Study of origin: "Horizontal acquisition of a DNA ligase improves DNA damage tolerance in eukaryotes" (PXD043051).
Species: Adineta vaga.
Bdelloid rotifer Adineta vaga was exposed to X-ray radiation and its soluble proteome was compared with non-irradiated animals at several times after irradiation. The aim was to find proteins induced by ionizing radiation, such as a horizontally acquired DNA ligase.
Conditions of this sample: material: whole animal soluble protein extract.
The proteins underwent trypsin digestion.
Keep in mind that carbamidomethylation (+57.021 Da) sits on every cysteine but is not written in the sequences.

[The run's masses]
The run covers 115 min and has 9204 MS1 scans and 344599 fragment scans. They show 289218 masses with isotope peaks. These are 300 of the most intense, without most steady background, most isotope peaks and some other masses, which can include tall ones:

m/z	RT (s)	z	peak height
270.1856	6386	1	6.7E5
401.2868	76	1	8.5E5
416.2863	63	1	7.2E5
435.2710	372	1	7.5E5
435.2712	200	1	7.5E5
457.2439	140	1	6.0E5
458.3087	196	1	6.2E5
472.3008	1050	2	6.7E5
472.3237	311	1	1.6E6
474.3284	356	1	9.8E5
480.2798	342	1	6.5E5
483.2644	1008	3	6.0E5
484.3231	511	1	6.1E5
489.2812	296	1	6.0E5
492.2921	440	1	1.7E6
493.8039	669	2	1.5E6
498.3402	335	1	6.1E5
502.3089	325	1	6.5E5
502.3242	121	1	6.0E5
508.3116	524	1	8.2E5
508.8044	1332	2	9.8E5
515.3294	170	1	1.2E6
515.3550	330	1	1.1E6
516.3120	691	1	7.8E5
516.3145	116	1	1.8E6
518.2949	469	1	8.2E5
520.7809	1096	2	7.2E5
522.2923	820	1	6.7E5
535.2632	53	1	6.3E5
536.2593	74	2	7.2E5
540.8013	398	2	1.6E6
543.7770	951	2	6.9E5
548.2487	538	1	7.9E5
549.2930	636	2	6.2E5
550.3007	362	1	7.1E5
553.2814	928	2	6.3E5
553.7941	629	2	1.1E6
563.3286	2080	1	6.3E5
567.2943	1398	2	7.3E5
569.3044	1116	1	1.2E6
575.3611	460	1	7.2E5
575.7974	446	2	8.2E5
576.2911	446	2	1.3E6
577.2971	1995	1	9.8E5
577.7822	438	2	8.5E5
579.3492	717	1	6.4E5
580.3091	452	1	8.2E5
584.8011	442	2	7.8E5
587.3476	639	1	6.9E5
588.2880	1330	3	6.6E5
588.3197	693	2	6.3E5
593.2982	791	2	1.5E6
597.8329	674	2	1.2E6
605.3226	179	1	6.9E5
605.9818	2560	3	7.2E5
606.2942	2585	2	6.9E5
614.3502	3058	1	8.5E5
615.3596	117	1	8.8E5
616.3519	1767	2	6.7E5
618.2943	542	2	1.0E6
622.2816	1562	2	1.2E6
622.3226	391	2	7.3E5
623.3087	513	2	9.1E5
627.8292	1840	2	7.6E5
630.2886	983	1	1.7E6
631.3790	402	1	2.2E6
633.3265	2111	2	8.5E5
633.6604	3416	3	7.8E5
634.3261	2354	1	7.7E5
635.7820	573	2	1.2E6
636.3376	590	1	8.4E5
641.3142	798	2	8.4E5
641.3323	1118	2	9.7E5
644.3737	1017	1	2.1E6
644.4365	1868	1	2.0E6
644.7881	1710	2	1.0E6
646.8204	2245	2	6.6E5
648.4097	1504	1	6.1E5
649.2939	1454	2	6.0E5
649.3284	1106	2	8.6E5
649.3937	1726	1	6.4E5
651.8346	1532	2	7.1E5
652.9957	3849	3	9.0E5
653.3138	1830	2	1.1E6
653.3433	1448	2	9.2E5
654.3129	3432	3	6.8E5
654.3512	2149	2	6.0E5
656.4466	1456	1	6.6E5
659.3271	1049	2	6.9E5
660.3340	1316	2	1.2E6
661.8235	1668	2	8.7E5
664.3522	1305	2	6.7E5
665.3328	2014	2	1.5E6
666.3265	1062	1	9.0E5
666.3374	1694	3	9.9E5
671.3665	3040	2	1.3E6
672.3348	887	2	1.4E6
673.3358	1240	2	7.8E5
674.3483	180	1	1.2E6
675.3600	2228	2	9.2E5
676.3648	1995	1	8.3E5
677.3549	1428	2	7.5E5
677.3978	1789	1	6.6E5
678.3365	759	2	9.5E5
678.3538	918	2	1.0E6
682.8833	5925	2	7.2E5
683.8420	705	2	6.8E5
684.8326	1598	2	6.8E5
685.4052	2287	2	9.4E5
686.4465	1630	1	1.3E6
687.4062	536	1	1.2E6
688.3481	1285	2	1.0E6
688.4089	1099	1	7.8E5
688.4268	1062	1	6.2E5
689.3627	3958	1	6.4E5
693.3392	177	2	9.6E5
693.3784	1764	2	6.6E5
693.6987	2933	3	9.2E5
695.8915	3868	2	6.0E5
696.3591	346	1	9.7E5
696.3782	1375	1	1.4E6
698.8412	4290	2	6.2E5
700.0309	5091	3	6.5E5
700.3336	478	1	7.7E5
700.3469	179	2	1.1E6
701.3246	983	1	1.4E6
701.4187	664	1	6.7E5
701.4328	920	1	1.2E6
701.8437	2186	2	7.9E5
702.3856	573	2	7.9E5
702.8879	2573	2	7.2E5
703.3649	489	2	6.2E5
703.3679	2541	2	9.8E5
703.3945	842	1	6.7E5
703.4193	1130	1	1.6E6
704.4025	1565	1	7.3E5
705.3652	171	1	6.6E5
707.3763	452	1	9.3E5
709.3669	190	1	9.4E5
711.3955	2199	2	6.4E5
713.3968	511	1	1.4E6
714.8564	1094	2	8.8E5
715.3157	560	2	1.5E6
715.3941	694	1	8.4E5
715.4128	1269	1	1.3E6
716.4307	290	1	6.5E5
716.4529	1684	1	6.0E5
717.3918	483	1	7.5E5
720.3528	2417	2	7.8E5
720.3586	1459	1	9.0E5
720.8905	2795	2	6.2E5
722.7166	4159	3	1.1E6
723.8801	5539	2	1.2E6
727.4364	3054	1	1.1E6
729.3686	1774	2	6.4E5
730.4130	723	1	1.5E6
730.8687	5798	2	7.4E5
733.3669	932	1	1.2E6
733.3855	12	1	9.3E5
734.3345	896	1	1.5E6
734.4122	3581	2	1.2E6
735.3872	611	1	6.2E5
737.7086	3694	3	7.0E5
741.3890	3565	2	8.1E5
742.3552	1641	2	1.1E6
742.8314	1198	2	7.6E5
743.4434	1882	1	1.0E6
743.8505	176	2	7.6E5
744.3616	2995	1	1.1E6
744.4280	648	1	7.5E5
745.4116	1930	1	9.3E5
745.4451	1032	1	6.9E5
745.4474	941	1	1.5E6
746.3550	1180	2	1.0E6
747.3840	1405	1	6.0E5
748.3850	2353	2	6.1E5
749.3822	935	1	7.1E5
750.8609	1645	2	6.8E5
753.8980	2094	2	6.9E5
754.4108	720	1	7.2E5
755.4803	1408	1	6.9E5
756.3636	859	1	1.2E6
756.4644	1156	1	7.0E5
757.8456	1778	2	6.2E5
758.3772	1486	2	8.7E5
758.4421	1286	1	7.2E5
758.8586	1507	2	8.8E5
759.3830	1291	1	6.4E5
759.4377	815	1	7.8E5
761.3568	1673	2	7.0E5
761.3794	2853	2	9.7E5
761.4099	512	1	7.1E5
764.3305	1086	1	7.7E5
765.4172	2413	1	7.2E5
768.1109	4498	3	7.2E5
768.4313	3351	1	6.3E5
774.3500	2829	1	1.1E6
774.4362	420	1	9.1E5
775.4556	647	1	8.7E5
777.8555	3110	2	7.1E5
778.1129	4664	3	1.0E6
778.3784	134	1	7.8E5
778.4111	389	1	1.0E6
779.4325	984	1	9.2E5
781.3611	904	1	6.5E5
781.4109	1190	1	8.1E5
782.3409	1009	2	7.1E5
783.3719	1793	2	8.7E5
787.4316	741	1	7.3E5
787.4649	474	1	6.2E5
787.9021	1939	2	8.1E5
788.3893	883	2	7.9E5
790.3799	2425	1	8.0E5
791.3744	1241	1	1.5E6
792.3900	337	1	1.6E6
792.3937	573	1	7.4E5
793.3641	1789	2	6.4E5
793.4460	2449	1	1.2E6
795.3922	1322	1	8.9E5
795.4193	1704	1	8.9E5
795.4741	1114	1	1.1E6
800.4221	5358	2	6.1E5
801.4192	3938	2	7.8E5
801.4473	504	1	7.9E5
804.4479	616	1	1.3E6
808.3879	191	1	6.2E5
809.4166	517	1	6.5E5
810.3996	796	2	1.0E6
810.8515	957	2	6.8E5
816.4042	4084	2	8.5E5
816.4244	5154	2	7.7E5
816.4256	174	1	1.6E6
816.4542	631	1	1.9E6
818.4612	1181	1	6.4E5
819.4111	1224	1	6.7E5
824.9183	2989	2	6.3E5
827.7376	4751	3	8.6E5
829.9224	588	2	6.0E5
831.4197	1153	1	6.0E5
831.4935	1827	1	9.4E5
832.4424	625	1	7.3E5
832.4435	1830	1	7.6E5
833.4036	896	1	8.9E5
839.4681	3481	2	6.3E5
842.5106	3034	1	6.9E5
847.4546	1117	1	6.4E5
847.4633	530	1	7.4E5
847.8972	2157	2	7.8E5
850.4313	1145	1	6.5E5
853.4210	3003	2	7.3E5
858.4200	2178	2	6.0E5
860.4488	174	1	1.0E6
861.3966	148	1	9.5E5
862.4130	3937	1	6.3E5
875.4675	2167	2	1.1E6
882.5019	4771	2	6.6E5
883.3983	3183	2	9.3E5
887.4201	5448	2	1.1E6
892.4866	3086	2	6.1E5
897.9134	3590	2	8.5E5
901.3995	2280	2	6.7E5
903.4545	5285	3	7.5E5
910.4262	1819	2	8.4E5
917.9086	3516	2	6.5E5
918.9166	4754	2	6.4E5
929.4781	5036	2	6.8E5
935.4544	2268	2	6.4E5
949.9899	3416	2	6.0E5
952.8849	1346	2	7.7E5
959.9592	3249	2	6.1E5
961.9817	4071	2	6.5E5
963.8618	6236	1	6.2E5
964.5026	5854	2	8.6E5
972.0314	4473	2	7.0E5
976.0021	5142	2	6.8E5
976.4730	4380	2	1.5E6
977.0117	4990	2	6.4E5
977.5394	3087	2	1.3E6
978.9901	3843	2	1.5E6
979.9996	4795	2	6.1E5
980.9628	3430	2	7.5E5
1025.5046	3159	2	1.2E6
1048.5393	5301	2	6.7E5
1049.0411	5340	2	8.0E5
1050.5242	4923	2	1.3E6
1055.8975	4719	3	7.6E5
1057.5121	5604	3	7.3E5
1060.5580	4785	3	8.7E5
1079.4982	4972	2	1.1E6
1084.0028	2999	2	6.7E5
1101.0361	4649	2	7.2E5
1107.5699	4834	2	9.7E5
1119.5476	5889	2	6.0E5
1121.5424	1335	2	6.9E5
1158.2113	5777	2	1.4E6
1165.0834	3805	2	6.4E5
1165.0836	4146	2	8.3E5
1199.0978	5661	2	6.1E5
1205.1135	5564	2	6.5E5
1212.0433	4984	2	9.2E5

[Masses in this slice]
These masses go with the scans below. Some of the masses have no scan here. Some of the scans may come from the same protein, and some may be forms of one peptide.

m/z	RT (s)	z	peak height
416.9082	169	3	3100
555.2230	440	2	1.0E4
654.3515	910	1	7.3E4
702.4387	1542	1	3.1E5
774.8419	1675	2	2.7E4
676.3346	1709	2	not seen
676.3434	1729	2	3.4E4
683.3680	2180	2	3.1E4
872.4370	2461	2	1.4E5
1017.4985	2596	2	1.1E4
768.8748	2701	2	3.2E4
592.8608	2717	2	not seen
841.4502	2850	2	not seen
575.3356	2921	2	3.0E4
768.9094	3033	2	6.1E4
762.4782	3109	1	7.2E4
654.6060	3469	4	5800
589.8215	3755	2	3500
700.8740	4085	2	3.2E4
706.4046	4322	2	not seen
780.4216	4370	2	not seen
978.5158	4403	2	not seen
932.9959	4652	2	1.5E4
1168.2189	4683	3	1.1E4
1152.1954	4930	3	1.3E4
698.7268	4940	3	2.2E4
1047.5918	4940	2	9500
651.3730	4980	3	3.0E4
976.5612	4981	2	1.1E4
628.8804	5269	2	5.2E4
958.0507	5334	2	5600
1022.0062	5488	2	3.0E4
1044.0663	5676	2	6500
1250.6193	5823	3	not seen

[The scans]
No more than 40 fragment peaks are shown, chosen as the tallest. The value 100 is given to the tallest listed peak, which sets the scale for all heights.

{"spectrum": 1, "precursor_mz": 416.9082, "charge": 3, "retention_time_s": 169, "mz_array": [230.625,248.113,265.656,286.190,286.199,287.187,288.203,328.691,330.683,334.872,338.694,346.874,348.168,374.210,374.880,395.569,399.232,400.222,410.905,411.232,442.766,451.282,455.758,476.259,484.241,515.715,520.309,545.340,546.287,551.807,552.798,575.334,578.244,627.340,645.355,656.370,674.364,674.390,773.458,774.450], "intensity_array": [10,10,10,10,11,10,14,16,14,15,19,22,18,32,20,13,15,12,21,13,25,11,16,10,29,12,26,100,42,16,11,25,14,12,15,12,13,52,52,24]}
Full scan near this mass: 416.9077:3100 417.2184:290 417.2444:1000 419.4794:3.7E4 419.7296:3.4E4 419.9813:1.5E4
What each peak is: 286.190 -> y2-NH3, 328.691 -> y5-H2O++, 346.874 -> y8+++, 348.168 -> b3, 410.905 -> parent-H2O+++, 411.232 -> parent-NH3+++, 442.766 -> y7-NH3++, 451.282 -> y7++, 476.259 -> b4, 545.340 -> y4, 551.807 -> b9++, 575.334 -> b5, 656.370 -> y5-H2O, 674.390 -> y5, 773.458 -> y6
Candidates: {"(-18.01)-EVHKVEELRK": "75%"}
From: Vacuolar protein sorting-associated protein (JYZ213_LOCUS23814, A0A814SBB8, Adineta steineri), if the peptide is right

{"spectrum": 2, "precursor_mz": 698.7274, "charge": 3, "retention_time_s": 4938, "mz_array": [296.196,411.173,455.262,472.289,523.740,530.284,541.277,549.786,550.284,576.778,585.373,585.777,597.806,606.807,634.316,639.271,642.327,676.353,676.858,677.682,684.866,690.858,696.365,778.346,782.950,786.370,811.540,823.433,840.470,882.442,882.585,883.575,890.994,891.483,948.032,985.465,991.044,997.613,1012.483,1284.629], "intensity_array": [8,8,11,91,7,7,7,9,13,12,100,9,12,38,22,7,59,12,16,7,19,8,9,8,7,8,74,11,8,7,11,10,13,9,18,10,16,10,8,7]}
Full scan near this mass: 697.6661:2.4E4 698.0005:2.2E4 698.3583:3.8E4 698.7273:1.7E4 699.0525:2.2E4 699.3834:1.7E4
What each peak is: 296.196 -> b3-H2O, 455.262 -> y4-NH3, 472.289 -> y4, 530.284 -> b5, 541.277 -> b10-NH3++, 549.786 -> b10++, 585.373 -> y5, 597.806 -> b11-H2O++, 606.807 -> b11++, 642.327 -> b12++, 782.950 -> y14++, 811.540 -> y7, 823.433 -> b8, 840.470 -> y15++, 882.585 -> y8, 890.994 -> y16++, 991.044 -> y18++
Candidates: {"LSITDGHVFQNALILPSLR": "99%"}
From: Tudor domain-containing protein (XAT740_LOCUS19822, A0A814R5L6, Adineta ricciae)

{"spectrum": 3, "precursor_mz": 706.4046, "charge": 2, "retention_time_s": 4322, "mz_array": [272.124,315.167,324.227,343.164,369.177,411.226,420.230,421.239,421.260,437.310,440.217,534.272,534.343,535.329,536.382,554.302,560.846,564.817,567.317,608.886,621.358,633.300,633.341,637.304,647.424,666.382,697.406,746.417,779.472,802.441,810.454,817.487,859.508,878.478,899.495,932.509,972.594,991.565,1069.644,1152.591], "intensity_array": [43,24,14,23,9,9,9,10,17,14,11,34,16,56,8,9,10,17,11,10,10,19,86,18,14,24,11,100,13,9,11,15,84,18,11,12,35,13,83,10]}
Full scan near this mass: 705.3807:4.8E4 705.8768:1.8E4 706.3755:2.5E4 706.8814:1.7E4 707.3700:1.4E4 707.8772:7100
What each peak is: 272.124 -> b3, 315.167 -> a4, 324.227 -> internal PLL, 343.164 -> b4, 420.230 -> y3, 440.217 -> b5, 534.272 -> y4, 535.329 -> y9++, 536.382 -> internal PLLIV, 633.341 -> y5, 666.382 -> b7, 697.406 -> parent-H2O++, 746.417 -> y6, 779.472 -> b8, 859.508 -> y7, 972.594 -> y8, 1069.644 -> y9, 1152.591 -> b11
Candidates: {"VGDAPLLIVNCLK": "99%"}
From: Vacuolar protein sorting-associated protein (JYZ213_LOCUS23814, A0A814SBB8, Adineta steineri)

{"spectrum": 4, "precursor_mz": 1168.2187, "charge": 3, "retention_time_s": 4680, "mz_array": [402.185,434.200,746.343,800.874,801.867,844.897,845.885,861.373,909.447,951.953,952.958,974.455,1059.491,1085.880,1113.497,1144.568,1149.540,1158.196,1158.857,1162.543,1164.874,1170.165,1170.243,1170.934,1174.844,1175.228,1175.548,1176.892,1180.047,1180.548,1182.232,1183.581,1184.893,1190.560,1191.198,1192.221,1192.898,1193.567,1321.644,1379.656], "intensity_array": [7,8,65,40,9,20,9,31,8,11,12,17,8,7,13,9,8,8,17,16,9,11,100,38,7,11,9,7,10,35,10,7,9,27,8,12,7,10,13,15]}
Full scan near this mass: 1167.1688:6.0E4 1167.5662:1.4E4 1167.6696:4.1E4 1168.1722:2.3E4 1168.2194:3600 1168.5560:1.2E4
What each peak is: 402.185 -> b3, 434.200 -> y4, 746.343 -> y7, 800.874 -> y15++, 861.373 -> y8, 951.953 -> b17++, 974.455 -> y9, 1113.497 -> y20++, 1144.568 -> y11, 1162.543 -> parent-NH3+++, 1180.047 -> b21++, 1321.644 -> b24++
Candidates: {"ICQPSSGVHVVLPDYYSPNNMGLLDPNTSDGR": "90%"}
From: Glycerol-3-phosphate dehydrogenase (EDS130_LOCUS19468, A0A814NEA7, Adineta ricciae)

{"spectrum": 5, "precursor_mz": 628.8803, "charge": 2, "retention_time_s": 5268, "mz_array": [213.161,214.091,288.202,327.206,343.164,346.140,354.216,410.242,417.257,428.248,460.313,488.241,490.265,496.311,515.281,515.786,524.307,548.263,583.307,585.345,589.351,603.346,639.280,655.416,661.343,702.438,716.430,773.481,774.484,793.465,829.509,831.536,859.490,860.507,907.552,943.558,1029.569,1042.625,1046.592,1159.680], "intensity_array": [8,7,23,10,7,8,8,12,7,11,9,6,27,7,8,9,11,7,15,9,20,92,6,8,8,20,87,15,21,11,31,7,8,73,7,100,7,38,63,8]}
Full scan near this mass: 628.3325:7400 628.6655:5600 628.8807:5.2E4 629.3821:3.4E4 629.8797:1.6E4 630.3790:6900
What each peak is: 213.161 -> internal LV, 288.202 -> y2, 410.242 -> b4-H2O, 428.248 -> b4, 490.265 -> y4, 524.307 -> b5-NH3, 603.346 -> y5, 716.430 -> y6, 829.509 -> y7, 943.558 -> y8, 1042.625 -> y9
Candidates: {"TLVNLILSDLR": "99%"}
From: Vacuolar protein sorting-associated protein (JYZ213_LOCUS23814, A0A814SBB8, Adineta steineri)

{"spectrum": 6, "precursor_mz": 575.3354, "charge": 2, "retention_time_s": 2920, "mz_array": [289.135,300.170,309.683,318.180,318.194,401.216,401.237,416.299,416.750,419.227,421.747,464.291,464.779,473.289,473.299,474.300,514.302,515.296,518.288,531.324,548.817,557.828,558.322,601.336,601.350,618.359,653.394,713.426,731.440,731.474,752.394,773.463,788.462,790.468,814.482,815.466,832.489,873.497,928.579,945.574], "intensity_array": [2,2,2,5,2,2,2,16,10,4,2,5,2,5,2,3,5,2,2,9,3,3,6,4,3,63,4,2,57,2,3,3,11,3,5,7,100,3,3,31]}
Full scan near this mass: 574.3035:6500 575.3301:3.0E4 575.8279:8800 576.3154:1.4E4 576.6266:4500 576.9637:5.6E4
What each peak is: 300.170 -> b3-H2O, 309.683 -> y5++, 318.180 -> b3, 401.216 -> b4-H2O, 416.299 -> y3, 416.750 -> y7++, 419.227 -> b4, 464.291 -> y8-H2O++, 464.779 -> y8-NH3++, 473.289 -> y8++, 514.302 -> b5-H2O, 531.324 -> y4, 601.336 -> b6-H2O, 618.359 -> y5, 713.426 -> y6-H2O, 731.440 -> y6, 814.482 -> y7-H2O, 815.466 -> y7-NH3, 832.489 -> y7, 945.574 -> y8
Candidates: {"GFLTLSDLKR": "99%"}
From: Glycerol-3-phosphate dehydrogenase (EDS130_LOCUS19468, A0A814NEA7, Adineta ricciae)

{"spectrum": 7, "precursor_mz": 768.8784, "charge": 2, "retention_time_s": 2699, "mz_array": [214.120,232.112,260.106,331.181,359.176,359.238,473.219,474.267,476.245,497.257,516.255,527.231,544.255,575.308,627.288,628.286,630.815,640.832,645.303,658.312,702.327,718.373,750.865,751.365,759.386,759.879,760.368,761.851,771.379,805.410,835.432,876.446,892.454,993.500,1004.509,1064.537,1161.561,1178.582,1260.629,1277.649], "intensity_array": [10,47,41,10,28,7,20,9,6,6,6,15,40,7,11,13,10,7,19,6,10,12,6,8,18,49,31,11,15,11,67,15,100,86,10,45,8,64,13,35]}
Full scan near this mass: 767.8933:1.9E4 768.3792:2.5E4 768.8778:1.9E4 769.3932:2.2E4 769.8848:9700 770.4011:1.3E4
What each peak is: 214.120 -> internal VN, 232.112 -> a2, 260.106 -> b2, 331.181 -> a3, 359.176 -> b3, 359.238 -> y3, 473.219 -> b4, 474.267 -> y4, 497.257 -> y9++, 527.231 -> b5-NH3, 544.255 -> b5, 627.288 -> b6-H2O, 630.815 -> y12-NH3++, 645.303 -> b6, 702.327 -> b7, 759.879 -> parent-H2O++, 760.368 -> parent-NH3++, 835.432 -> y7, 892.454 -> y8, 993.500 -> y9, 1064.537 -> y10, 1161.561 -> y11-NH3, 1178.582 -> y11, 1260.629 -> y12-NH3, 1277.649 -> y12
Candidates: {"CVVNATGPYTDAIR": "99%"}
From: a variant or close relative of Glycerol-3-phosphate dehydrogenase (EDS130_LOCUS19468, A0A814NEA7, Adineta ricciae)
Apparently also in the isolation window: ALESMQASLEAETR/2 at m/z 768.38, with 476.245 -> y4, 718.373 -> y6, 805.410 -> y7, 876.446 -> y8

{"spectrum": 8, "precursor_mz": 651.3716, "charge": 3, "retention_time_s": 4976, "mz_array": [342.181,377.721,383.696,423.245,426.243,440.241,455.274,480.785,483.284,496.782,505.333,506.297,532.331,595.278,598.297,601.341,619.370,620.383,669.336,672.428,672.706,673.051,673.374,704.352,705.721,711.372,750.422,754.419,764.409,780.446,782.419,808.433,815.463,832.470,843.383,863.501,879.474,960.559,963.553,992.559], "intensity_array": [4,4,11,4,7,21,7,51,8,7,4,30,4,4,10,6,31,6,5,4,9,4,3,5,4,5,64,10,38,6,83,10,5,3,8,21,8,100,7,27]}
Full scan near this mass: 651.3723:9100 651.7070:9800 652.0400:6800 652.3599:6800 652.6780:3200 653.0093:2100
What each peak is: 440.241 -> b8++, 480.785 -> y8++, 496.782 -> b9++, 506.297 -> y4, 532.331 -> b5, 598.297 -> internal PHLSY, 601.341 -> b6-H2O, 750.422 -> y6, 764.409 -> b7-H2O, 782.419 -> b7, 863.501 -> y7, 879.474 -> b8, 960.559 -> y8, 992.559 -> b9
Candidates: {"IAPHLSYPLPIMLPVYK": "99%"}
From: Glycerol-3-phosphate dehydrogenase (EDS130_LOCUS19468, A0A814NEA7, Adineta ricciae)

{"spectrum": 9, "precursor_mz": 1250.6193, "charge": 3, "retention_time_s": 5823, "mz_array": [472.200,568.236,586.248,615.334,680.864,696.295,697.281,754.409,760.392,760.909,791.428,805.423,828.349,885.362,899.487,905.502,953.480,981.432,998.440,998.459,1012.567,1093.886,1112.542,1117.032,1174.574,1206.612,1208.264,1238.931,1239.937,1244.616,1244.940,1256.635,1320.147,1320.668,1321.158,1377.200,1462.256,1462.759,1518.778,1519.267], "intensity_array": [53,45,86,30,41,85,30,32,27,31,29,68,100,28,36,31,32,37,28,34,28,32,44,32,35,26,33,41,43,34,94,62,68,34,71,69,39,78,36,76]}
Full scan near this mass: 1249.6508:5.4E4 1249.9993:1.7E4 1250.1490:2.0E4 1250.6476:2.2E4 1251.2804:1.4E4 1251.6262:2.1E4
What each peak is: 472.200 -> b4, 568.236 -> b5-H2O, 586.248 -> b5, 680.864 -> y13++, 696.295 -> b6-H2O, 697.281 -> b6-NH3, 805.423 -> y7, 828.349 -> b7, 885.362 -> b8, 981.432 -> b9-NH3, 998.459 -> b9, 1174.574 -> y32+++, 1244.616 -> parent-H2O+++, 1244.940 -> parent-NH3+++, 1320.147 -> y24++, 1518.778 -> y15
Candidates: {"EVDQNQNGIIETEEFLQLMSALNTGAVSTSHFVK": "90%"}
From: Glycerol-3-phosphate dehydrogenase (EDS130_LOCUS19468, A0A814NEA7, Adineta ricciae)

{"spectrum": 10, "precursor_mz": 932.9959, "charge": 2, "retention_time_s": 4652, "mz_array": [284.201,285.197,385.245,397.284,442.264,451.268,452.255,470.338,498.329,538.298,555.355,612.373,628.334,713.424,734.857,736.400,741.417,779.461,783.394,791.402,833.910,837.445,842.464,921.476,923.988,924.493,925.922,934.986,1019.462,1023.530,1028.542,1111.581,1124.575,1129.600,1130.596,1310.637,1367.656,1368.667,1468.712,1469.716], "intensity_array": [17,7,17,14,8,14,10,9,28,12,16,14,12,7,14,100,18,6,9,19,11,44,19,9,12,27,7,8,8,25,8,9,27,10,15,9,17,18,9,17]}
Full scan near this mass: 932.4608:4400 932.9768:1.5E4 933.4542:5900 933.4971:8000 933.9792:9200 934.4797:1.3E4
What each peak is: 284.201 -> b3, 385.245 -> internal ILTG, 397.284 -> b4, 451.268 -> y3, 470.338 -> a5, 498.329 -> b5, 538.298 -> y4, 555.355 -> b6, 612.373 -> b7, 713.424 -> a8, 734.857 -> y13++, 736.400 -> y6, 741.417 -> b8, 791.402 -> y14++, 837.445 -> y7, 842.464 -> b9, 923.988 -> parent-H2O++, 924.493 -> parent-NH3++, 1023.530 -> y8, 1028.542 -> b10, 1111.581 -> b11-H2O, 1124.575 -> y9, 1129.600 -> b11, 1310.637 -> y11, 1367.656 -> y12, 1368.667 -> y12 isotope, 1468.712 -> y13
Candidates: {"GLILTGGETWTPTSYIR": "99%"}
From: a variant or close relative of Glycerol-3-phosphate dehydrogenase (EDS130_LOCUS19468, A0A814NEA7, Adineta ricciae)

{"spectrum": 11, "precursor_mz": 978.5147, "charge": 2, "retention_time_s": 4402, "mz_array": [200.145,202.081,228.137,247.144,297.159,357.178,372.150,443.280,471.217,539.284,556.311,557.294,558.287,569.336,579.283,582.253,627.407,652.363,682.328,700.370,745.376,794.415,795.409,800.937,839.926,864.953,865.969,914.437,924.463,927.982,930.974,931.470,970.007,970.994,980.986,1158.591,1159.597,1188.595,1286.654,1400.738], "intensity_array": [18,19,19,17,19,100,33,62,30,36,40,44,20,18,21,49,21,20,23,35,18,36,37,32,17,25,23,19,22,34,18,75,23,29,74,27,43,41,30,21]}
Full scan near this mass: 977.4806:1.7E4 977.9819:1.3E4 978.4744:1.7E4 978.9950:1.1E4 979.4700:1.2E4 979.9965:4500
What each peak is: 228.137 -> b2, 357.178 -> b3, 539.284 -> b5-H2O, 557.294 -> b5, 582.253 -> y4, 652.363 -> b6-H2O, 700.370 -> y11++, 794.415 -> y6, 864.953 -> y14++, 914.437 -> y7-NH3, 931.470 -> y7, 970.007 -> parent-NH3++, 1158.591 -> y9, 1286.654 -> y10
Candidates: {"NLELSIQNIHIVYEDR": "99%"}
From: Vacuolar protein sorting-associated protein (JYZ213_LOCUS23814, A0A814SBB8, Adineta steineri)

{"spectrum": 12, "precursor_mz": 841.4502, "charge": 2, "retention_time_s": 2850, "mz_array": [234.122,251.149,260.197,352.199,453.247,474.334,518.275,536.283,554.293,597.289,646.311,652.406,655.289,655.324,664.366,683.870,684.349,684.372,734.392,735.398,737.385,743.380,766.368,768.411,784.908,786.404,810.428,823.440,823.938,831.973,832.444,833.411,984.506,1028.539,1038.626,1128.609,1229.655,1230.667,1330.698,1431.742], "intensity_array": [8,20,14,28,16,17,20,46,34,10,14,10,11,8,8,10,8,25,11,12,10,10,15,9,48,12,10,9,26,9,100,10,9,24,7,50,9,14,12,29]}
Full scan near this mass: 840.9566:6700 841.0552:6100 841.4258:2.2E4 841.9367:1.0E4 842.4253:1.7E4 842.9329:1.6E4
What each peak is: 251.149 -> b2, 260.197 -> y2, 352.199 -> b3, 453.247 -> b4, 474.334 -> y4, 536.283 -> b5-H2O, 554.293 -> b5, 646.311 -> b11-H2O++, 655.289 -> internal PDWQQ, 655.324 -> b11++, 766.368 -> b7, 768.411 -> b13++, 784.908 -> y13++, 832.444 -> parent-H2O++, 1128.609 -> y9, 1229.655 -> y10, 1230.667 -> y10 isotope, 1330.698 -> y11, 1431.742 -> y12
Candidates: {"LHTTTPDWQQTILK": "99%"}
From: Vacuolar protein sorting-associated protein (JYZ213_LOCUS23814, A0A814SBB8, Adineta steineri)

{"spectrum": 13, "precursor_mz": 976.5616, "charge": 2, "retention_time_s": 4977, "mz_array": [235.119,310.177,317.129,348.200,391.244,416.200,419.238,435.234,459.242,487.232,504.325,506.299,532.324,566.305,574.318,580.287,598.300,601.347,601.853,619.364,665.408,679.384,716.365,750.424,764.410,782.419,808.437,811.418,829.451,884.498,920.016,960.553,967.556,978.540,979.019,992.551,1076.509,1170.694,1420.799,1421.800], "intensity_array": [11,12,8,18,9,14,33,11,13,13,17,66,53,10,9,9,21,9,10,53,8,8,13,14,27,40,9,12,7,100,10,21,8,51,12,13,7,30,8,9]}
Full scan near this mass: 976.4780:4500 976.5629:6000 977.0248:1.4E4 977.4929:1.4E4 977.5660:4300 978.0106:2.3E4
Same neutral mass as scan 8, at another charge and at about the same time. The peaks in common include scan 8's b5, b7, b9, y4, y6 and y8.
What each peak is: 235.119 -> internal PH, 310.177 -> y2, 391.244 -> a4, 419.238 -> b4, 435.234 -> internal PHLS, 506.299 -> y4, 532.324 -> b5, 598.300 -> internal PHLSY, 601.347 -> b6-H2O, 601.853 -> b11++, 619.364 -> b6, 665.408 -> internal PLPIML, 750.424 -> y6, 764.410 -> b7-H2O, 782.419 -> b7, 884.498 -> y15++, 920.016 -> y16++, 960.553 -> y8, 967.556 -> parent-H2O++, 992.551 -> b9, 1170.694 -> y10, 1420.799 -> y12, 1421.800 -> y12 isotope
Candidates: {"IAPHLSYPLPIMLPVYK": "99%"}
From: Glycerol-3-phosphate dehydrogenase (EDS130_LOCUS19468, A0A814NEA7, Adineta ricciae)

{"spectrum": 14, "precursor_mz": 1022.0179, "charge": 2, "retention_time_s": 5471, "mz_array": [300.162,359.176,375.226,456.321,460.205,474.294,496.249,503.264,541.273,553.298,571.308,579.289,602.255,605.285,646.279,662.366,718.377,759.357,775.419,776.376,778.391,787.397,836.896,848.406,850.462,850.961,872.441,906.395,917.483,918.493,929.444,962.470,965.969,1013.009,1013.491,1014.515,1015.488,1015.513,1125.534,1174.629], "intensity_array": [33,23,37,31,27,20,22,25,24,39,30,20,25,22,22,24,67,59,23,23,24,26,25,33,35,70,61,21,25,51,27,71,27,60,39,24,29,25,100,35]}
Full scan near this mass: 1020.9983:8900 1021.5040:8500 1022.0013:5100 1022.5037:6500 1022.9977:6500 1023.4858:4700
What each peak is: 553.298 -> b6-H2O, 571.308 -> b6, 718.377 -> b7, 759.357 -> y7-NH3, 787.397 -> b8-H2O, 872.441 -> y15++, 918.493 -> b9, 962.470 -> y8, 1013.009 -> parent-H2O++, 1013.491 -> parent-NH3++, 1125.534 -> y9
Candidates: {"LGELSAFSIYWNTDAISR": "90%"}
From: Vacuolar protein sorting-associated protein (JYZ213_LOCUS23814, A0A814SBB8, Adineta steineri)

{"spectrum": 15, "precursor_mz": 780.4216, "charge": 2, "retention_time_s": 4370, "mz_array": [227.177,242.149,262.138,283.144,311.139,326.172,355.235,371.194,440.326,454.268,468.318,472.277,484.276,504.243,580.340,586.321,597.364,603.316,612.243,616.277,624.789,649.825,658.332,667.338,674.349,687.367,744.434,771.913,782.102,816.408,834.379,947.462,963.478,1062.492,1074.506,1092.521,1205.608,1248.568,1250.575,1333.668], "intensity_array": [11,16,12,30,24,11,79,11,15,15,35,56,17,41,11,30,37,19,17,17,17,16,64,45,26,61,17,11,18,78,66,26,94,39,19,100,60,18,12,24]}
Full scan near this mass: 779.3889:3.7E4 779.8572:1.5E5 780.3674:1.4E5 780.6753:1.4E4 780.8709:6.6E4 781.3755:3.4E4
What each peak is: 227.177 -> b2, 242.149 -> internal LQ, 262.138 -> y2, 326.172 -> internal PLD, 355.235 -> b3, 371.194 -> internal QIE, 440.326 -> a4, 454.268 -> y4-H2O, 468.318 -> b4, 472.277 -> y4, 484.276 -> internal LQIE, 580.340 -> b5-NH3, 586.321 -> y5, 597.364 -> b5, 603.316 -> y10++, 658.332 -> y11-H2O++, 667.338 -> y11++, 687.367 -> y6, 744.434 -> b6, 771.913 -> parent-NH3++, 816.408 -> y7, 963.478 -> y8, 1074.506 -> y9-H2O, 1092.521 -> y9, 1205.608 -> y10, 1333.668 -> y11
Candidates: {"LLQIEFETNPLDK": "99%"}
From: Vacuolar protein sorting-associated protein (JYZ213_LOCUS23814, A0A814SBB8, Adineta steineri)
Apparently also in the isolation window: YFWDLCAVGDANK/2 at m/z 779.86, with 311.139 -> b2, 504.243 -> y5, 612.243 -> b4, 674.349 -> y7, 834.379 -> y8, 947.462 -> y9, 1062.492 -> y10, 1248.568 -> y11

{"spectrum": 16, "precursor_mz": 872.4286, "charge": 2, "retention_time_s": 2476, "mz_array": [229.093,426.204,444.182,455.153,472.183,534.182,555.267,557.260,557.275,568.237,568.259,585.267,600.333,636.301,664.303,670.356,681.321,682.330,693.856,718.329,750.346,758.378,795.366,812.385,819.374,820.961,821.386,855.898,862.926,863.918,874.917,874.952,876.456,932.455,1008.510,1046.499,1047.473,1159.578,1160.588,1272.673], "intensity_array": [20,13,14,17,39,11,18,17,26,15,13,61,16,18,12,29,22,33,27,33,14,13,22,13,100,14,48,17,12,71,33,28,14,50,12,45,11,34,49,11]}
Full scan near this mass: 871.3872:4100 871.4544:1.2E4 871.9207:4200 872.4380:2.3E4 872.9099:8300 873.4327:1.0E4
What each peak is: 426.204 -> b8-H2O++, 664.303 -> b12++, 795.366 -> y14-NH3++, 863.918 -> parent-NH3++
Candidates: {"HLQ(+0.98)VSTSDISEEELR": "35%", "HLQVSTSDISEEELR isolated at M+1": "25%", "EFRACLIACGYNIR isolated at M+1": "10%"}
From: Glycerol-3-phosphate dehydrogenase (EDS130_LOCUS19468, A0A814NEA7, Adineta ricciae), if the peptide is right

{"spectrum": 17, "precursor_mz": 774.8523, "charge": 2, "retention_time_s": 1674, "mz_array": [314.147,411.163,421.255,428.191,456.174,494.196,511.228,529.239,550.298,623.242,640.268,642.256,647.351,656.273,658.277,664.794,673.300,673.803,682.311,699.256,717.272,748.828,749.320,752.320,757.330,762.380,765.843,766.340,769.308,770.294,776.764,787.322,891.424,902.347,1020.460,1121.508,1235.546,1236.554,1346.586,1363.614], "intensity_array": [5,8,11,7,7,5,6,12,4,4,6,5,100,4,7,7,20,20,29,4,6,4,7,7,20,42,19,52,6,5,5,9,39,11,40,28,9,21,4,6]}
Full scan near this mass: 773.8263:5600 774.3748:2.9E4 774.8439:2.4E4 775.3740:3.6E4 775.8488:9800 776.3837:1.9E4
What each peak is: 421.255 -> y3, 550.298 -> y4, 640.268 -> b6-H2O, 647.351 -> y5, 658.277 -> b6, 762.380 -> y6, 765.843 -> parent-H2O++, 766.340 -> parent-NH3++, 769.308 -> b7-H2O, 770.294 -> b7-NH3, 787.322 -> b7, 891.424 -> y7, 902.347 -> b8, 1020.460 -> y8, 1121.508 -> y9
Candidates: {"SQ(-17.03)QTTEEDPEFVR": "35%", "SQQ(-17.03)TTEEDPEFVR": "35%"}
From: Tudor domain-containing protein (XAT740_LOCUS19822, A0A814R5L6, Adineta ricciae), if the peptide is right

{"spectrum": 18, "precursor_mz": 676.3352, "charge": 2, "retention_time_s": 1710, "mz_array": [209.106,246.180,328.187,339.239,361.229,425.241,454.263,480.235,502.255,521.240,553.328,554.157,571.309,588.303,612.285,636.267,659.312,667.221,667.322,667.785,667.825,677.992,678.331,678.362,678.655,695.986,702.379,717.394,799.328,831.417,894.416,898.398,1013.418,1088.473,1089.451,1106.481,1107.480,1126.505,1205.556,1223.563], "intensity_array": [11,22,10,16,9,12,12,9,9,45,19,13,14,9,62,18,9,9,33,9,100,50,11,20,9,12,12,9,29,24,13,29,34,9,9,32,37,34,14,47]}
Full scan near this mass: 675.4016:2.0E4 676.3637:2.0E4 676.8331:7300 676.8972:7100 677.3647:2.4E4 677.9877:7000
What each peak is: 246.180 -> y2, 328.187 -> internal LDV, 339.239 -> b3, 425.241 -> internal PLDV, 454.263 -> b4, 521.240 -> y4, 553.328 -> b5, 554.157 -> internal YDCD, 588.303 -> internal PLDVY, 612.285 -> y10++, 636.267 -> y5, 667.322 -> parent-H2O++, 667.825 -> parent-NH3++, 799.328 -> y6, 831.417 -> b7, 898.398 -> y7, 1013.418 -> y8, 1088.473 -> b9-H2O, 1089.451 -> b9-NH3, 1106.481 -> b9, 1107.480 -> b9 isotope, 1126.505 -> y9, 1205.556 -> b10, 1223.563 -> y10
Candidates: {"KPLDVYDCDVK": "85%", "KPIDVYDCDVK": "15%"}
From: Vacuolar protein sorting-associated protein (JYZ213_LOCUS23814, A0A814SBB8, Adineta steineri)

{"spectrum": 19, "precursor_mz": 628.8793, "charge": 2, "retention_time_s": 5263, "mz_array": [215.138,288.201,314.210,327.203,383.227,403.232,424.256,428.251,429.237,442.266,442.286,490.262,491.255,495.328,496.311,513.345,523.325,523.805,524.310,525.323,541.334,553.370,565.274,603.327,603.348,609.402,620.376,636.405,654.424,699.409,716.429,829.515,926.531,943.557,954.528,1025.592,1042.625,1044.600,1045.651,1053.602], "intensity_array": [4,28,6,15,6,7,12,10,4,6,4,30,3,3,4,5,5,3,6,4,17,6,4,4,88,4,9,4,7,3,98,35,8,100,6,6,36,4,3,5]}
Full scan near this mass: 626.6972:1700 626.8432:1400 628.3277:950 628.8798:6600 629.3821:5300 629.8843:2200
Same precursor as scan 5 and at about the same time. Shared peaks include that scan's b4, y2, y4, y5, y6, y7, y8 and y9.
What each peak is: 215.138 -> b2, 288.201 -> y2, 314.210 -> b3, 327.203 -> internal LVN, 403.232 -> y3, 428.251 -> b4, 429.237 -> internal ILSD, 490.262 -> y4, 523.325 -> b5-H2O, 524.310 -> b5-NH3, 541.334 -> b5, 603.348 -> y5, 620.376 -> parent-NH3++, 636.405 -> b6-H2O, 654.424 -> b6, 699.409 -> y6-NH3, 716.429 -> y6, 829.515 -> y7, 926.531 -> y8-NH3, 943.557 -> y8, 1025.592 -> y9-NH3, 1042.625 -> y9
Candidates: {"TLVNLILSDLR": "99%"}
From: Vacuolar protein sorting-associated protein (JYZ213_LOCUS23814, A0A814SBB8, Adineta steineri)

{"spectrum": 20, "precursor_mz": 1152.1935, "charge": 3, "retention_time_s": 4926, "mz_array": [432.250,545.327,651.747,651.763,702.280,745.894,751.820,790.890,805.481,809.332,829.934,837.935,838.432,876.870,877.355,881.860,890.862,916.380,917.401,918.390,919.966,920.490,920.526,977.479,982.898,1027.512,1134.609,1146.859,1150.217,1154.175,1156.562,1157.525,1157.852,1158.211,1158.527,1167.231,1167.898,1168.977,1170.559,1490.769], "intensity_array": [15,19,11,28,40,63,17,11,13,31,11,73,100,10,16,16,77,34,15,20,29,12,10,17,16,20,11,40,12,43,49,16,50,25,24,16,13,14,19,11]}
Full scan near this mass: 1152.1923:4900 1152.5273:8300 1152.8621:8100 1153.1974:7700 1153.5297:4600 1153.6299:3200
What each peak is: 432.250 -> y4, 545.327 -> y5, 651.763 -> b12++, 702.280 -> internal PCEVTD, 745.894 -> y14++, 751.820 -> b14++, 805.481 -> y7, 809.332 -> b15++, 837.935 -> y16++, 838.432 -> y16++ isotope, 881.860 -> b16-H2O++, 890.862 -> b16++, 916.380 -> b9, 920.526 -> y8, 982.898 -> b18++, 1027.512 -> y19++, 1134.609 -> y10, 1490.769 -> y14
Candidates: {"HTMAGTTDTPCEVTDYPSPSTADVDFILGEVK": "90%"}
From: Glycerol-3-phosphate dehydrogenase (EDS130_LOCUS19468, A0A814NEA7, Adineta ricciae)

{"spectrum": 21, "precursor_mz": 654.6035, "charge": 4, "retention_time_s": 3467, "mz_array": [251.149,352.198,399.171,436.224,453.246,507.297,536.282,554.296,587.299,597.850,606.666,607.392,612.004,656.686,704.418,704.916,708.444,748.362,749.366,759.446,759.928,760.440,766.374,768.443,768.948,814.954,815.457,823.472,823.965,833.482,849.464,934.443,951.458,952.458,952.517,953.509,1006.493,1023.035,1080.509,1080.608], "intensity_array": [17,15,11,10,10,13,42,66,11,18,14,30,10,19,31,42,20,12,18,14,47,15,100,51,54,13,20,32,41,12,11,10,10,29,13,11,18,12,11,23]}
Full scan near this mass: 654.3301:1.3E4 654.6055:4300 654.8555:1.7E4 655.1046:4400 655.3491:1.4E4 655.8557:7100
Against scan 12, the neutral mass is about 933.50 Da heavier. The peaks in common include that scan's b2, b3, b4, b5 and b7.
What each peak is: 251.149 -> b2, 352.198 -> b3, 453.246 -> b4, 536.282 -> b5-H2O, 554.296 -> b5, 607.392 -> y5, 704.418 -> y12++, 704.916 -> y12++ isotope, 708.444 -> y6, 748.362 -> b7-H2O, 759.446 -> y13-H2O++, 759.928 -> y13-NH3++, 766.374 -> b7, 768.443 -> y13++, 768.948 -> y13++ isotope, 823.472 -> y7, 823.965 -> y14-NH3++, 934.443 -> b8-H2O, 952.458 -> b8, 952.517 -> y8, 1023.035 -> y17-NH3++, 1080.509 -> b9, 1080.608 -> y9
Candidates: {"LHTTTPDWQQTILKEDTPLIHK": "99%"}
From: Vacuolar protein sorting-associated protein (JYZ213_LOCUS23814, A0A814SBB8, Adineta steineri)

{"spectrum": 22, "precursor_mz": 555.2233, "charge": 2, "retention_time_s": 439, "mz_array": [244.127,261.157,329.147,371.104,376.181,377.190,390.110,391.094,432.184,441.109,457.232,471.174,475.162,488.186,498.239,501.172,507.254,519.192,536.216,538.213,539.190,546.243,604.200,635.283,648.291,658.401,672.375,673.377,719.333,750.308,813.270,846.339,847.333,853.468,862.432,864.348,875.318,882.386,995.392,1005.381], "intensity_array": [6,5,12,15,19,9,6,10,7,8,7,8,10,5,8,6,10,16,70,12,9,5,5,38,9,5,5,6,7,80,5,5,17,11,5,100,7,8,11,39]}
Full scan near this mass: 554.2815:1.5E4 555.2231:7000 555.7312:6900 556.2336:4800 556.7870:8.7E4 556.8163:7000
What each peak is: 244.127 -> y2-NH3, 261.157 -> y2, 329.147 -> internal NDV, 376.181 -> y3, 390.110 -> internal CDN, 475.162 -> b4, 519.192 -> y4-NH3, 536.216 -> y4, 635.283 -> y5, 750.308 -> y6, 846.339 -> y7-H2O, 847.333 -> y7-NH3, 864.348 -> y7, 995.392 -> y8
Candidates: {"NMNDVCDNK": "99%"}
From: Uncharacterized protein (BJG266_LOCUS28385, A0A814YE18, Adineta steineri)

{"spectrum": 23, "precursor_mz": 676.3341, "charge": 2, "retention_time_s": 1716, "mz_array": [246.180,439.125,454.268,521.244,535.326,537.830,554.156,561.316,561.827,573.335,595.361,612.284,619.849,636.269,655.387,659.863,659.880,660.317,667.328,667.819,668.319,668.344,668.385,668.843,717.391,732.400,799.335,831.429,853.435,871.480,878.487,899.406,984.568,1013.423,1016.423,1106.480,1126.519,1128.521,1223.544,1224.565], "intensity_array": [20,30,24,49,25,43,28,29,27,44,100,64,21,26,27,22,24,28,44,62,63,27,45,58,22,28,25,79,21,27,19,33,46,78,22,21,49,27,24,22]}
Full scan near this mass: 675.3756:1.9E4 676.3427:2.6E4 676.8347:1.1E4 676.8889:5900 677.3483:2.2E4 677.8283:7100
The same precursor as scan 18 and at about the same time. The peaks in common include scan 18's y2, y4, y5, y6, y8, y9, y10 and y10++.
What each peak is: 246.180 -> y2, 454.268 -> b4, 521.244 -> y4, 535.326 -> b5-H2O, 554.156 -> internal YDCD, 612.284 -> y10++, 636.269 -> y5, 667.328 -> parent-H2O++, 667.819 -> parent-NH3++, 668.319 -> parent-NH3++ isotope, 799.335 -> y6, 831.429 -> b7, 1013.423 -> y8, 1106.480 -> b9, 1126.519 -> y9, 1223.544 -> y10
Candidates: {"KPLDVYDCDVK": "85%", "KPIDVYDCDVK": "15%"}
From: Vacuolar protein sorting-associated protein (JYZ213_LOCUS23814, A0A814SBB8, Adineta steineri)

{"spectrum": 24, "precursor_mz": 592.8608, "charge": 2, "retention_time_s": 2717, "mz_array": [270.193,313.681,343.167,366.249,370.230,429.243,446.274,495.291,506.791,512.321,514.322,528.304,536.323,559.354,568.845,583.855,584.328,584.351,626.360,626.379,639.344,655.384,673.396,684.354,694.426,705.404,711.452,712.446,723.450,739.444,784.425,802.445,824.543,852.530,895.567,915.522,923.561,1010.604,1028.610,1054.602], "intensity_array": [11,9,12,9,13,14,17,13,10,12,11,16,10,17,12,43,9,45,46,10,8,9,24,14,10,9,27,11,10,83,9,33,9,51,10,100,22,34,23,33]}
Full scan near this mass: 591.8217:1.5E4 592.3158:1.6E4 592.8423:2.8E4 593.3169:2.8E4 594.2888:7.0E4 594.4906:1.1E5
What each peak is: 270.193 -> b2, 313.681 -> b5++, 366.249 -> b3-NH3, 370.230 -> b6++, 429.243 -> y4-NH3, 446.274 -> y4, 495.291 -> b4-NH3, 512.321 -> b4, 536.323 -> y9++, 559.354 -> y5, 583.855 -> parent-H2O++, 584.351 -> parent-NH3++, 626.360 -> b5, 655.384 -> y6-H2O, 673.396 -> y6, 711.452 -> a6, 739.444 -> b6, 784.425 -> y7-H2O, 802.445 -> y7, 852.530 -> b7, 895.567 -> a8, 915.522 -> y8, 923.561 -> b8, 1010.604 -> b9, 1054.602 -> y9-NH3
Candidates: {"IRLENILASR": "99%"}
From: Vacuolar protein sorting-associated protein (JYZ213_LOCUS23814, A0A814SBB8, Adineta steineri)

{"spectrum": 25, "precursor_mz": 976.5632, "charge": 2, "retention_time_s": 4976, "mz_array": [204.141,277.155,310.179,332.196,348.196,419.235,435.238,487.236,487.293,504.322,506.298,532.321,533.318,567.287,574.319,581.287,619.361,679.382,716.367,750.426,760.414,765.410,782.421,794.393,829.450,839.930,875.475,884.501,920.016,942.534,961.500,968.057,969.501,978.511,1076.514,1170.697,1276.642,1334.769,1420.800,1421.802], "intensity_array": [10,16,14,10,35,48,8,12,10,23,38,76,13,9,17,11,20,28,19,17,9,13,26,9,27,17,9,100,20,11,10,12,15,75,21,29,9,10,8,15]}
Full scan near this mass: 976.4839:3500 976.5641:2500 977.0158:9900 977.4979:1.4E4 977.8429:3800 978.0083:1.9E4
Same precursor as scan 13 and at about the same time. The peaks in common include scan 13's b7, y2, y4, y6, y10, y12, y15++ and y16++.
What each peak is: 310.179 -> y2, 419.235 -> b4, 435.238 -> internal PHLS, 506.298 -> y4, 532.321 -> b5, 619.361 -> b6, 750.426 -> y6, 782.421 -> b7, 875.475 -> y15-H2O++, 884.501 -> y15++, 920.016 -> y16++, 968.057 -> parent-NH3++, 1170.697 -> y10, 1420.800 -> y12
Candidates: {"IAPHLSYPLPIMLPVYK": "99%"}
From: Glycerol-3-phosphate dehydrogenase (EDS130_LOCUS19468, A0A814NEA7, Adineta ricciae)

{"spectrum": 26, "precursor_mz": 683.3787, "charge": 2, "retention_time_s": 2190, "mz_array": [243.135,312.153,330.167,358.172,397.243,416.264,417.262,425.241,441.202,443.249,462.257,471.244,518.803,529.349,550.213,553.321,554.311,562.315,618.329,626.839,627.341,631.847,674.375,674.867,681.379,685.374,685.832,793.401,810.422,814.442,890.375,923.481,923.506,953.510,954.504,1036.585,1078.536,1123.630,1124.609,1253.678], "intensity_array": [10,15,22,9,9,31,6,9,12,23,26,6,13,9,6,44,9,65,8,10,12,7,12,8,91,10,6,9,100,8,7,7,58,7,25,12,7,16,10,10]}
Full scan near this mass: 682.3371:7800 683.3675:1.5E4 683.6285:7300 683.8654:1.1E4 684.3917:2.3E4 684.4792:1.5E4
What each peak is: 243.135 -> b2, 312.153 -> b3-H2O, 330.167 -> b3, 416.264 -> y3, 425.241 -> b4-H2O, 443.249 -> b4, 462.257 -> y7++, 518.803 -> y8++, 553.321 -> y4, 562.315 -> y9++, 618.329 -> y10-NH3++, 626.839 -> y10++, 627.341 -> y10++ isotope, 674.375 -> parent-H2O++, 674.867 -> parent-NH3++, 681.379 -> y5, 685.374 -> b6, 793.401 -> y6-NH3, 810.422 -> y6, 923.506 -> y7, 1036.585 -> y8, 1078.536 -> b9, 1123.630 -> y9
Candidates: {"LESLLEQHQLR": "99%"}
From: Haloacid dehalogenase-like hydrolase domain-containing protein 3 (EDS130_LOCUS589, A0A813MIM3, Adineta ricciae)

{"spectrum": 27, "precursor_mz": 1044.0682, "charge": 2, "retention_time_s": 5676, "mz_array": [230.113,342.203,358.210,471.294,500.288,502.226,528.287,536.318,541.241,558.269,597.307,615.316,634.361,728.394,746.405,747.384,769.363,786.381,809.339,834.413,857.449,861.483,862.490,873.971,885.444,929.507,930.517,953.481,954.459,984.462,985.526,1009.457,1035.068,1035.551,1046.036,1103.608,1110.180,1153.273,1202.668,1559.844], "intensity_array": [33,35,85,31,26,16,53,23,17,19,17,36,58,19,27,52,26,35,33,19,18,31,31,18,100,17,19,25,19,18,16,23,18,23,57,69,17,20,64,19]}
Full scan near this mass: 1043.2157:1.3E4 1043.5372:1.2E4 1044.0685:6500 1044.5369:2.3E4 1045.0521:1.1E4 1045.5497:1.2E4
What each peak is: 230.113 -> y2, 342.203 -> b3, 358.210 -> y3, 471.294 -> y4, 500.288 -> a4, 528.287 -> b4, 597.307 -> b5-H2O, 615.316 -> b5, 634.361 -> y5, 728.394 -> y13-NH3++, 769.363 -> b7-NH3, 786.381 -> b7, 857.449 -> a8, 861.483 -> y7, 862.490 -> y7 isotope, 885.444 -> b8, 929.507 -> b16++, 1035.068 -> parent-H2O++, 1035.551 -> parent-NH3++, 1103.608 -> y9, 1202.668 -> y10, 1559.844 -> y14
Candidates: {"IDLWSGNVVLENLYLKPN": "99%"}
From: Vacuolar protein sorting-associated protein (JYZ213_LOCUS23814, A0A814SBB8, Adineta steineri)

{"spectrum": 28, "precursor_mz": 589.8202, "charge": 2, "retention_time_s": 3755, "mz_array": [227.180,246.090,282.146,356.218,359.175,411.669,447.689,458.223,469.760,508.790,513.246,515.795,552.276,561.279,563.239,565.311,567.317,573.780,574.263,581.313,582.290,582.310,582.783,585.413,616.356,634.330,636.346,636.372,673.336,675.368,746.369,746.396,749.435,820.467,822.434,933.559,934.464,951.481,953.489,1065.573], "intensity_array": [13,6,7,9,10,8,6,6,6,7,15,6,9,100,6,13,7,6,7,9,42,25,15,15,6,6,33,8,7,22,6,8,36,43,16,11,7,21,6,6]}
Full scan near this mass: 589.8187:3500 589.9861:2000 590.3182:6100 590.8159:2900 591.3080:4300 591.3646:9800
What each peak is: 246.090 -> b2, 359.175 -> b3, 515.795 -> y10-NH3++, 565.311 -> y5, 581.313 -> parent-NH3++, 636.346 -> y6, 749.435 -> y7, 820.467 -> y8, 933.559 -> y9
Candidates: {"MNIALAFTAAR": "99%"}
From: Glycerol-3-phosphate dehydrogenase (EDS130_LOCUS19468, A0A814NEA7, Adineta ricciae)
Apparently also in the isolation window: LLEFLTEQGK/2 at m/z 589.33, with 356.218 -> b3, 675.368 -> y6, 822.434 -> y7, 951.481 -> y8

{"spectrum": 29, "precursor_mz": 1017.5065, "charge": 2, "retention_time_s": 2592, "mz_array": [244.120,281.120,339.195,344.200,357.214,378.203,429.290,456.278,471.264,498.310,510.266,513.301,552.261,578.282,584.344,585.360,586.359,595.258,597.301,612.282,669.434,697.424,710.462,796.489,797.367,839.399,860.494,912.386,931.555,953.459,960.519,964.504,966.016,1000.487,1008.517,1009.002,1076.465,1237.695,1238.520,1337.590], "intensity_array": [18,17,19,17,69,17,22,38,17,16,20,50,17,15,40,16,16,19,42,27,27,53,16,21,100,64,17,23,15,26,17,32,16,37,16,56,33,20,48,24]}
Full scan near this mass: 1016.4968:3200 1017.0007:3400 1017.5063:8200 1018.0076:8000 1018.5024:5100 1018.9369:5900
What each peak is: 584.344 -> b6, 595.258 -> y5-NH3, 612.282 -> y5, 669.434 -> a7, 697.424 -> b7, 796.489 -> b8, 797.367 -> y7, 912.386 -> y8, 953.459 -> y17++, 1009.002 -> parent-NH3++, 1238.520 -> y10, 1337.590 -> y11
Candidates: {"KELVGGIVYYDGQHNDAR": "40%", "EKVLGGIVYYDGQHNDAR": "20%", "EKLVGGIVYYDGQHNDAR": "15%"}

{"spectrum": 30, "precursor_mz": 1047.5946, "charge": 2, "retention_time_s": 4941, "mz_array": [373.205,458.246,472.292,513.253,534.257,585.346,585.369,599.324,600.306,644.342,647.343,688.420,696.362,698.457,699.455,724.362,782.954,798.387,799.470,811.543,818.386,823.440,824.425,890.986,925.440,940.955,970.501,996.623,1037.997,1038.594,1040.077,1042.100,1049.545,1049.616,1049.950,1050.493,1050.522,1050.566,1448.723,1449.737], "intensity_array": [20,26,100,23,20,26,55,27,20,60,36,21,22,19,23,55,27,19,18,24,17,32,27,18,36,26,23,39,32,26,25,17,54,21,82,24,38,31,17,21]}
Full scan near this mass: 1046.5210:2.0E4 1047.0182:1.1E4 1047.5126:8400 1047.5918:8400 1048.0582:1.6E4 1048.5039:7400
Same neutral mass as scan 2, at another charge and at about the same time. Shared peaks include that scan's b8, y4, y5, y7, y14++ and y16++.
What each peak is: 472.292 -> y4, 585.369 -> y5, 698.457 -> y6, 724.362 -> b7, 782.954 -> y14++, 811.543 -> y7, 823.440 -> b8, 890.986 -> y16++, 970.501 -> b9, 996.623 -> y9, 1038.594 -> parent-H2O++
Candidates: {"LSITDGHVFQNALILPSLR": "99%"}
From: Tudor domain-containing protein (XAT740_LOCUS19822, A0A814R5L6, Adineta ricciae)

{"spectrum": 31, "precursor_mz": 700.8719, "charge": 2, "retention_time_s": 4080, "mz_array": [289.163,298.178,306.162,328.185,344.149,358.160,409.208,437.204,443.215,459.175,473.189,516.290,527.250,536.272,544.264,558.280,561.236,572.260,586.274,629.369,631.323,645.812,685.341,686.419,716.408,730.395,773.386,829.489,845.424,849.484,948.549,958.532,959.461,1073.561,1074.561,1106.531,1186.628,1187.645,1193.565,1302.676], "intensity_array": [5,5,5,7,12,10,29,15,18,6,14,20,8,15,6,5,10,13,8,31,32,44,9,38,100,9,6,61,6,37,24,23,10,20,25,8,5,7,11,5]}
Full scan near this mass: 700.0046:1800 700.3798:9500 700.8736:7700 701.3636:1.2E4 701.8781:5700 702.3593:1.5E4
What each peak is: 289.163 -> y2, 328.185 -> b3, 358.160 -> internal LDE, 443.215 -> b4, 473.189 -> internal DLDE, 516.290 -> y4, 544.264 -> a5, 572.260 -> b5, 629.369 -> y5, 685.341 -> b6, 716.408 -> y6, 829.489 -> y7, 958.532 -> y8, 1073.561 -> y9, 1074.561 -> y9 isotope
Candidates: {"VDLDEISLNINR": "99%"}
From: Vacuolar protein sorting-associated protein (JYZ213_LOCUS23814, A0A814SBB8, Adineta steineri)

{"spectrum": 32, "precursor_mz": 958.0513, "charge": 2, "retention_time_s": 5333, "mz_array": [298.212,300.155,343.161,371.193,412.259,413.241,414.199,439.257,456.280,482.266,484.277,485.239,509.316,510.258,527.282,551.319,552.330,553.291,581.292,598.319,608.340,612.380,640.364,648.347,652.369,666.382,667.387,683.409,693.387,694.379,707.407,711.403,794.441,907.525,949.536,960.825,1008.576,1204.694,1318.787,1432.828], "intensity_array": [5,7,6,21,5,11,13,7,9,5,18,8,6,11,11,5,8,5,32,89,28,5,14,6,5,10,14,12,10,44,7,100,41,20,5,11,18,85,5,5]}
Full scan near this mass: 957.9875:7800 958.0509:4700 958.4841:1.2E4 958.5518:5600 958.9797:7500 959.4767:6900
What each peak is: 300.155 -> internal LAD, 343.161 -> internal DLN, 371.193 -> b4, 413.241 -> internal LADL, 414.199 -> internal ADLN, 456.280 -> a5, 484.277 -> b5, 551.319 -> y4, 581.292 -> b6-NH3, 598.319 -> b6, 608.340 -> y5, 683.409 -> a7, 693.387 -> b7-H2O, 694.379 -> b7-NH3, 707.407 -> y6, 711.403 -> b7, 794.441 -> y7, 907.525 -> b9, 949.536 -> parent-NH3++, 1008.576 -> b10, 1204.694 -> y11
Candidates: {"ALADLNLPVTISVGYLQK": "99%"}
From: Vacuolar protein sorting-associated protein (JYZ213_LOCUS23814, A0A814SBB8, Adineta steineri)

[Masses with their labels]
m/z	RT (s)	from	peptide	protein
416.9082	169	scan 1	(-18.01)-EVHKVEELRK (uncertain)	Vacuolar protein sorting-associated protein (A0A814SBB8), if the peptide is right
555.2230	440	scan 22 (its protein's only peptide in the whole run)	NMNDVCDNK	Uncharacterized protein (A0A814YE18) (rests on one peptide)
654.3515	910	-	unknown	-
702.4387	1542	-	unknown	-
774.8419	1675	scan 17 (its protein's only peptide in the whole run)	SQ(-17.03)QTTEEDPEFVR (only a guess)	Tudor domain-containing protein (A0A814R5L6), if the peptide is right (rests on one peptide)
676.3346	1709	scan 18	KPLDVYDCDVK	Vacuolar protein sorting-associated protein (A0A814SBB8)
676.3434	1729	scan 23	KPLDVYDCDVK	Vacuolar protein sorting-associated protein (A0A814SBB8)
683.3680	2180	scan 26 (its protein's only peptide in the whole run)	LESLLEQHQLR	Haloacid dehalogenase-like hydrolase domain-containing protein 3 (A0A813MIM3) (rests on one peptide)
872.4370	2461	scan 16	HLQ(+0.98)VSTSDISEEELR (only a guess)	Glycerol-3-phosphate dehydrogenase (A0A814NEA7), if the peptide is right
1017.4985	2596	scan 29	KELVGGIVYYDGQHNDAR (only a guess)	-
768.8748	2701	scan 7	CVVNATGPYTDAIR	a variant or close relative of Glycerol-3-phosphate dehydrogenase (A0A814NEA7)
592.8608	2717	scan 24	IRLENILASR	Vacuolar protein sorting-associated protein (A0A814SBB8)
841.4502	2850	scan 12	LHTTTPDWQQTILK	Vacuolar protein sorting-associated protein (A0A814SBB8)
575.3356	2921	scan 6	GFLTLSDLKR	Glycerol-3-phosphate dehydrogenase (A0A814NEA7)
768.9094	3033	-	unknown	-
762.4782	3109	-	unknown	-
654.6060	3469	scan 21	LHTTTPDWQQTILKEDTPLIHK	Vacuolar protein sorting-associated protein (A0A814SBB8)
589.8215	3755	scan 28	MNIALAFTAAR	Glycerol-3-phosphate dehydrogenase (A0A814NEA7)
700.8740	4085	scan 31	VDLDEISLNINR	Vacuolar protein sorting-associated protein (A0A814SBB8)
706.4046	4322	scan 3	VGDAPLLIVNCLK	Vacuolar protein sorting-associated protein (A0A814SBB8)
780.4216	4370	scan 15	LLQIEFETNPLDK	Vacuolar protein sorting-associated protein (A0A814SBB8)
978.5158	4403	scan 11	NLELSIQNIHIVYEDR	Vacuolar protein sorting-associated protein (A0A814SBB8)
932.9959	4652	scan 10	GLILTGGETWTPTSYIR	a variant or close relative of Glycerol-3-phosphate dehydrogenase (A0A814NEA7)
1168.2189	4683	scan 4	ICQPSSGVHVVLPDYYSPNNMGLLDPNTSDGR	Glycerol-3-phosphate dehydrogenase (A0A814NEA7)
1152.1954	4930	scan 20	HTMAGTTDTPCEVTDYPSPSTADVDFILGEVK	Glycerol-3-phosphate dehydrogenase (A0A814NEA7)
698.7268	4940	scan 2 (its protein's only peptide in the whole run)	LSITDGHVFQNALILPSLR	Tudor domain-containing protein (A0A814R5L6) (rests on one peptide)
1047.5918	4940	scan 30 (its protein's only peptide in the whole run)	LSITDGHVFQNALILPSLR	Tudor domain-containing protein (A0A814R5L6) (rests on one peptide)
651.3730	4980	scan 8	IAPHLSYPLPIMLPVYK	Glycerol-3-phosphate dehydrogenase (A0A814NEA7)
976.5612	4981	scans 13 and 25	IAPHLSYPLPIMLPVYK	Glycerol-3-phosphate dehydrogenase (A0A814NEA7)
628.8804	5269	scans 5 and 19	TLVNLILSDLR	Vacuolar protein sorting-associated protein (A0A814SBB8)
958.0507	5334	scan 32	ALADLNLPVTISVGYLQK	Vacuolar protein sorting-associated protein (A0A814SBB8)
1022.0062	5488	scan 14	LGELSAFSIYWNTDAISR	Vacuolar protein sorting-associated protein (A0A814SBB8)
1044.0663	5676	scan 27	IDLWSGNVVLENLYLKPN	Vacuolar protein sorting-associated protein (A0A814SBB8)
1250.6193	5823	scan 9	EVDQNQNGIIETEEFLQLMSALNTGAVSTSHFVK	Glycerol-3-phosphate dehydrogenase (A0A814NEA7)

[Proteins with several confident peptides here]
- Scans 3, 5, 11, 12, 14, 15, 18, 19, 21, 23, 24, 27, 31 and 32: 12 peptides of Vacuolar protein sorting-associated protein (JYZ213_LOCUS23814, A0A814SBB8, Adineta steineri). These scans cover residues 29-64, 152-167, 186-225, 285-296, 617-629, 1150-1160, 1199-1209, 1315-1324 and 2555-2567 of its 3330 residues. Scan 1 may belong here too.
- Scans 4, 6, 7, 8, 9, 10, 13, 20, 25 and 28: 8 peptides of Glycerol-3-phosphate dehydrogenase (EDS130_LOCUS19468, A0A814NEA7, Adineta ricciae) or of its close relatives. Scan 16 may belong here too.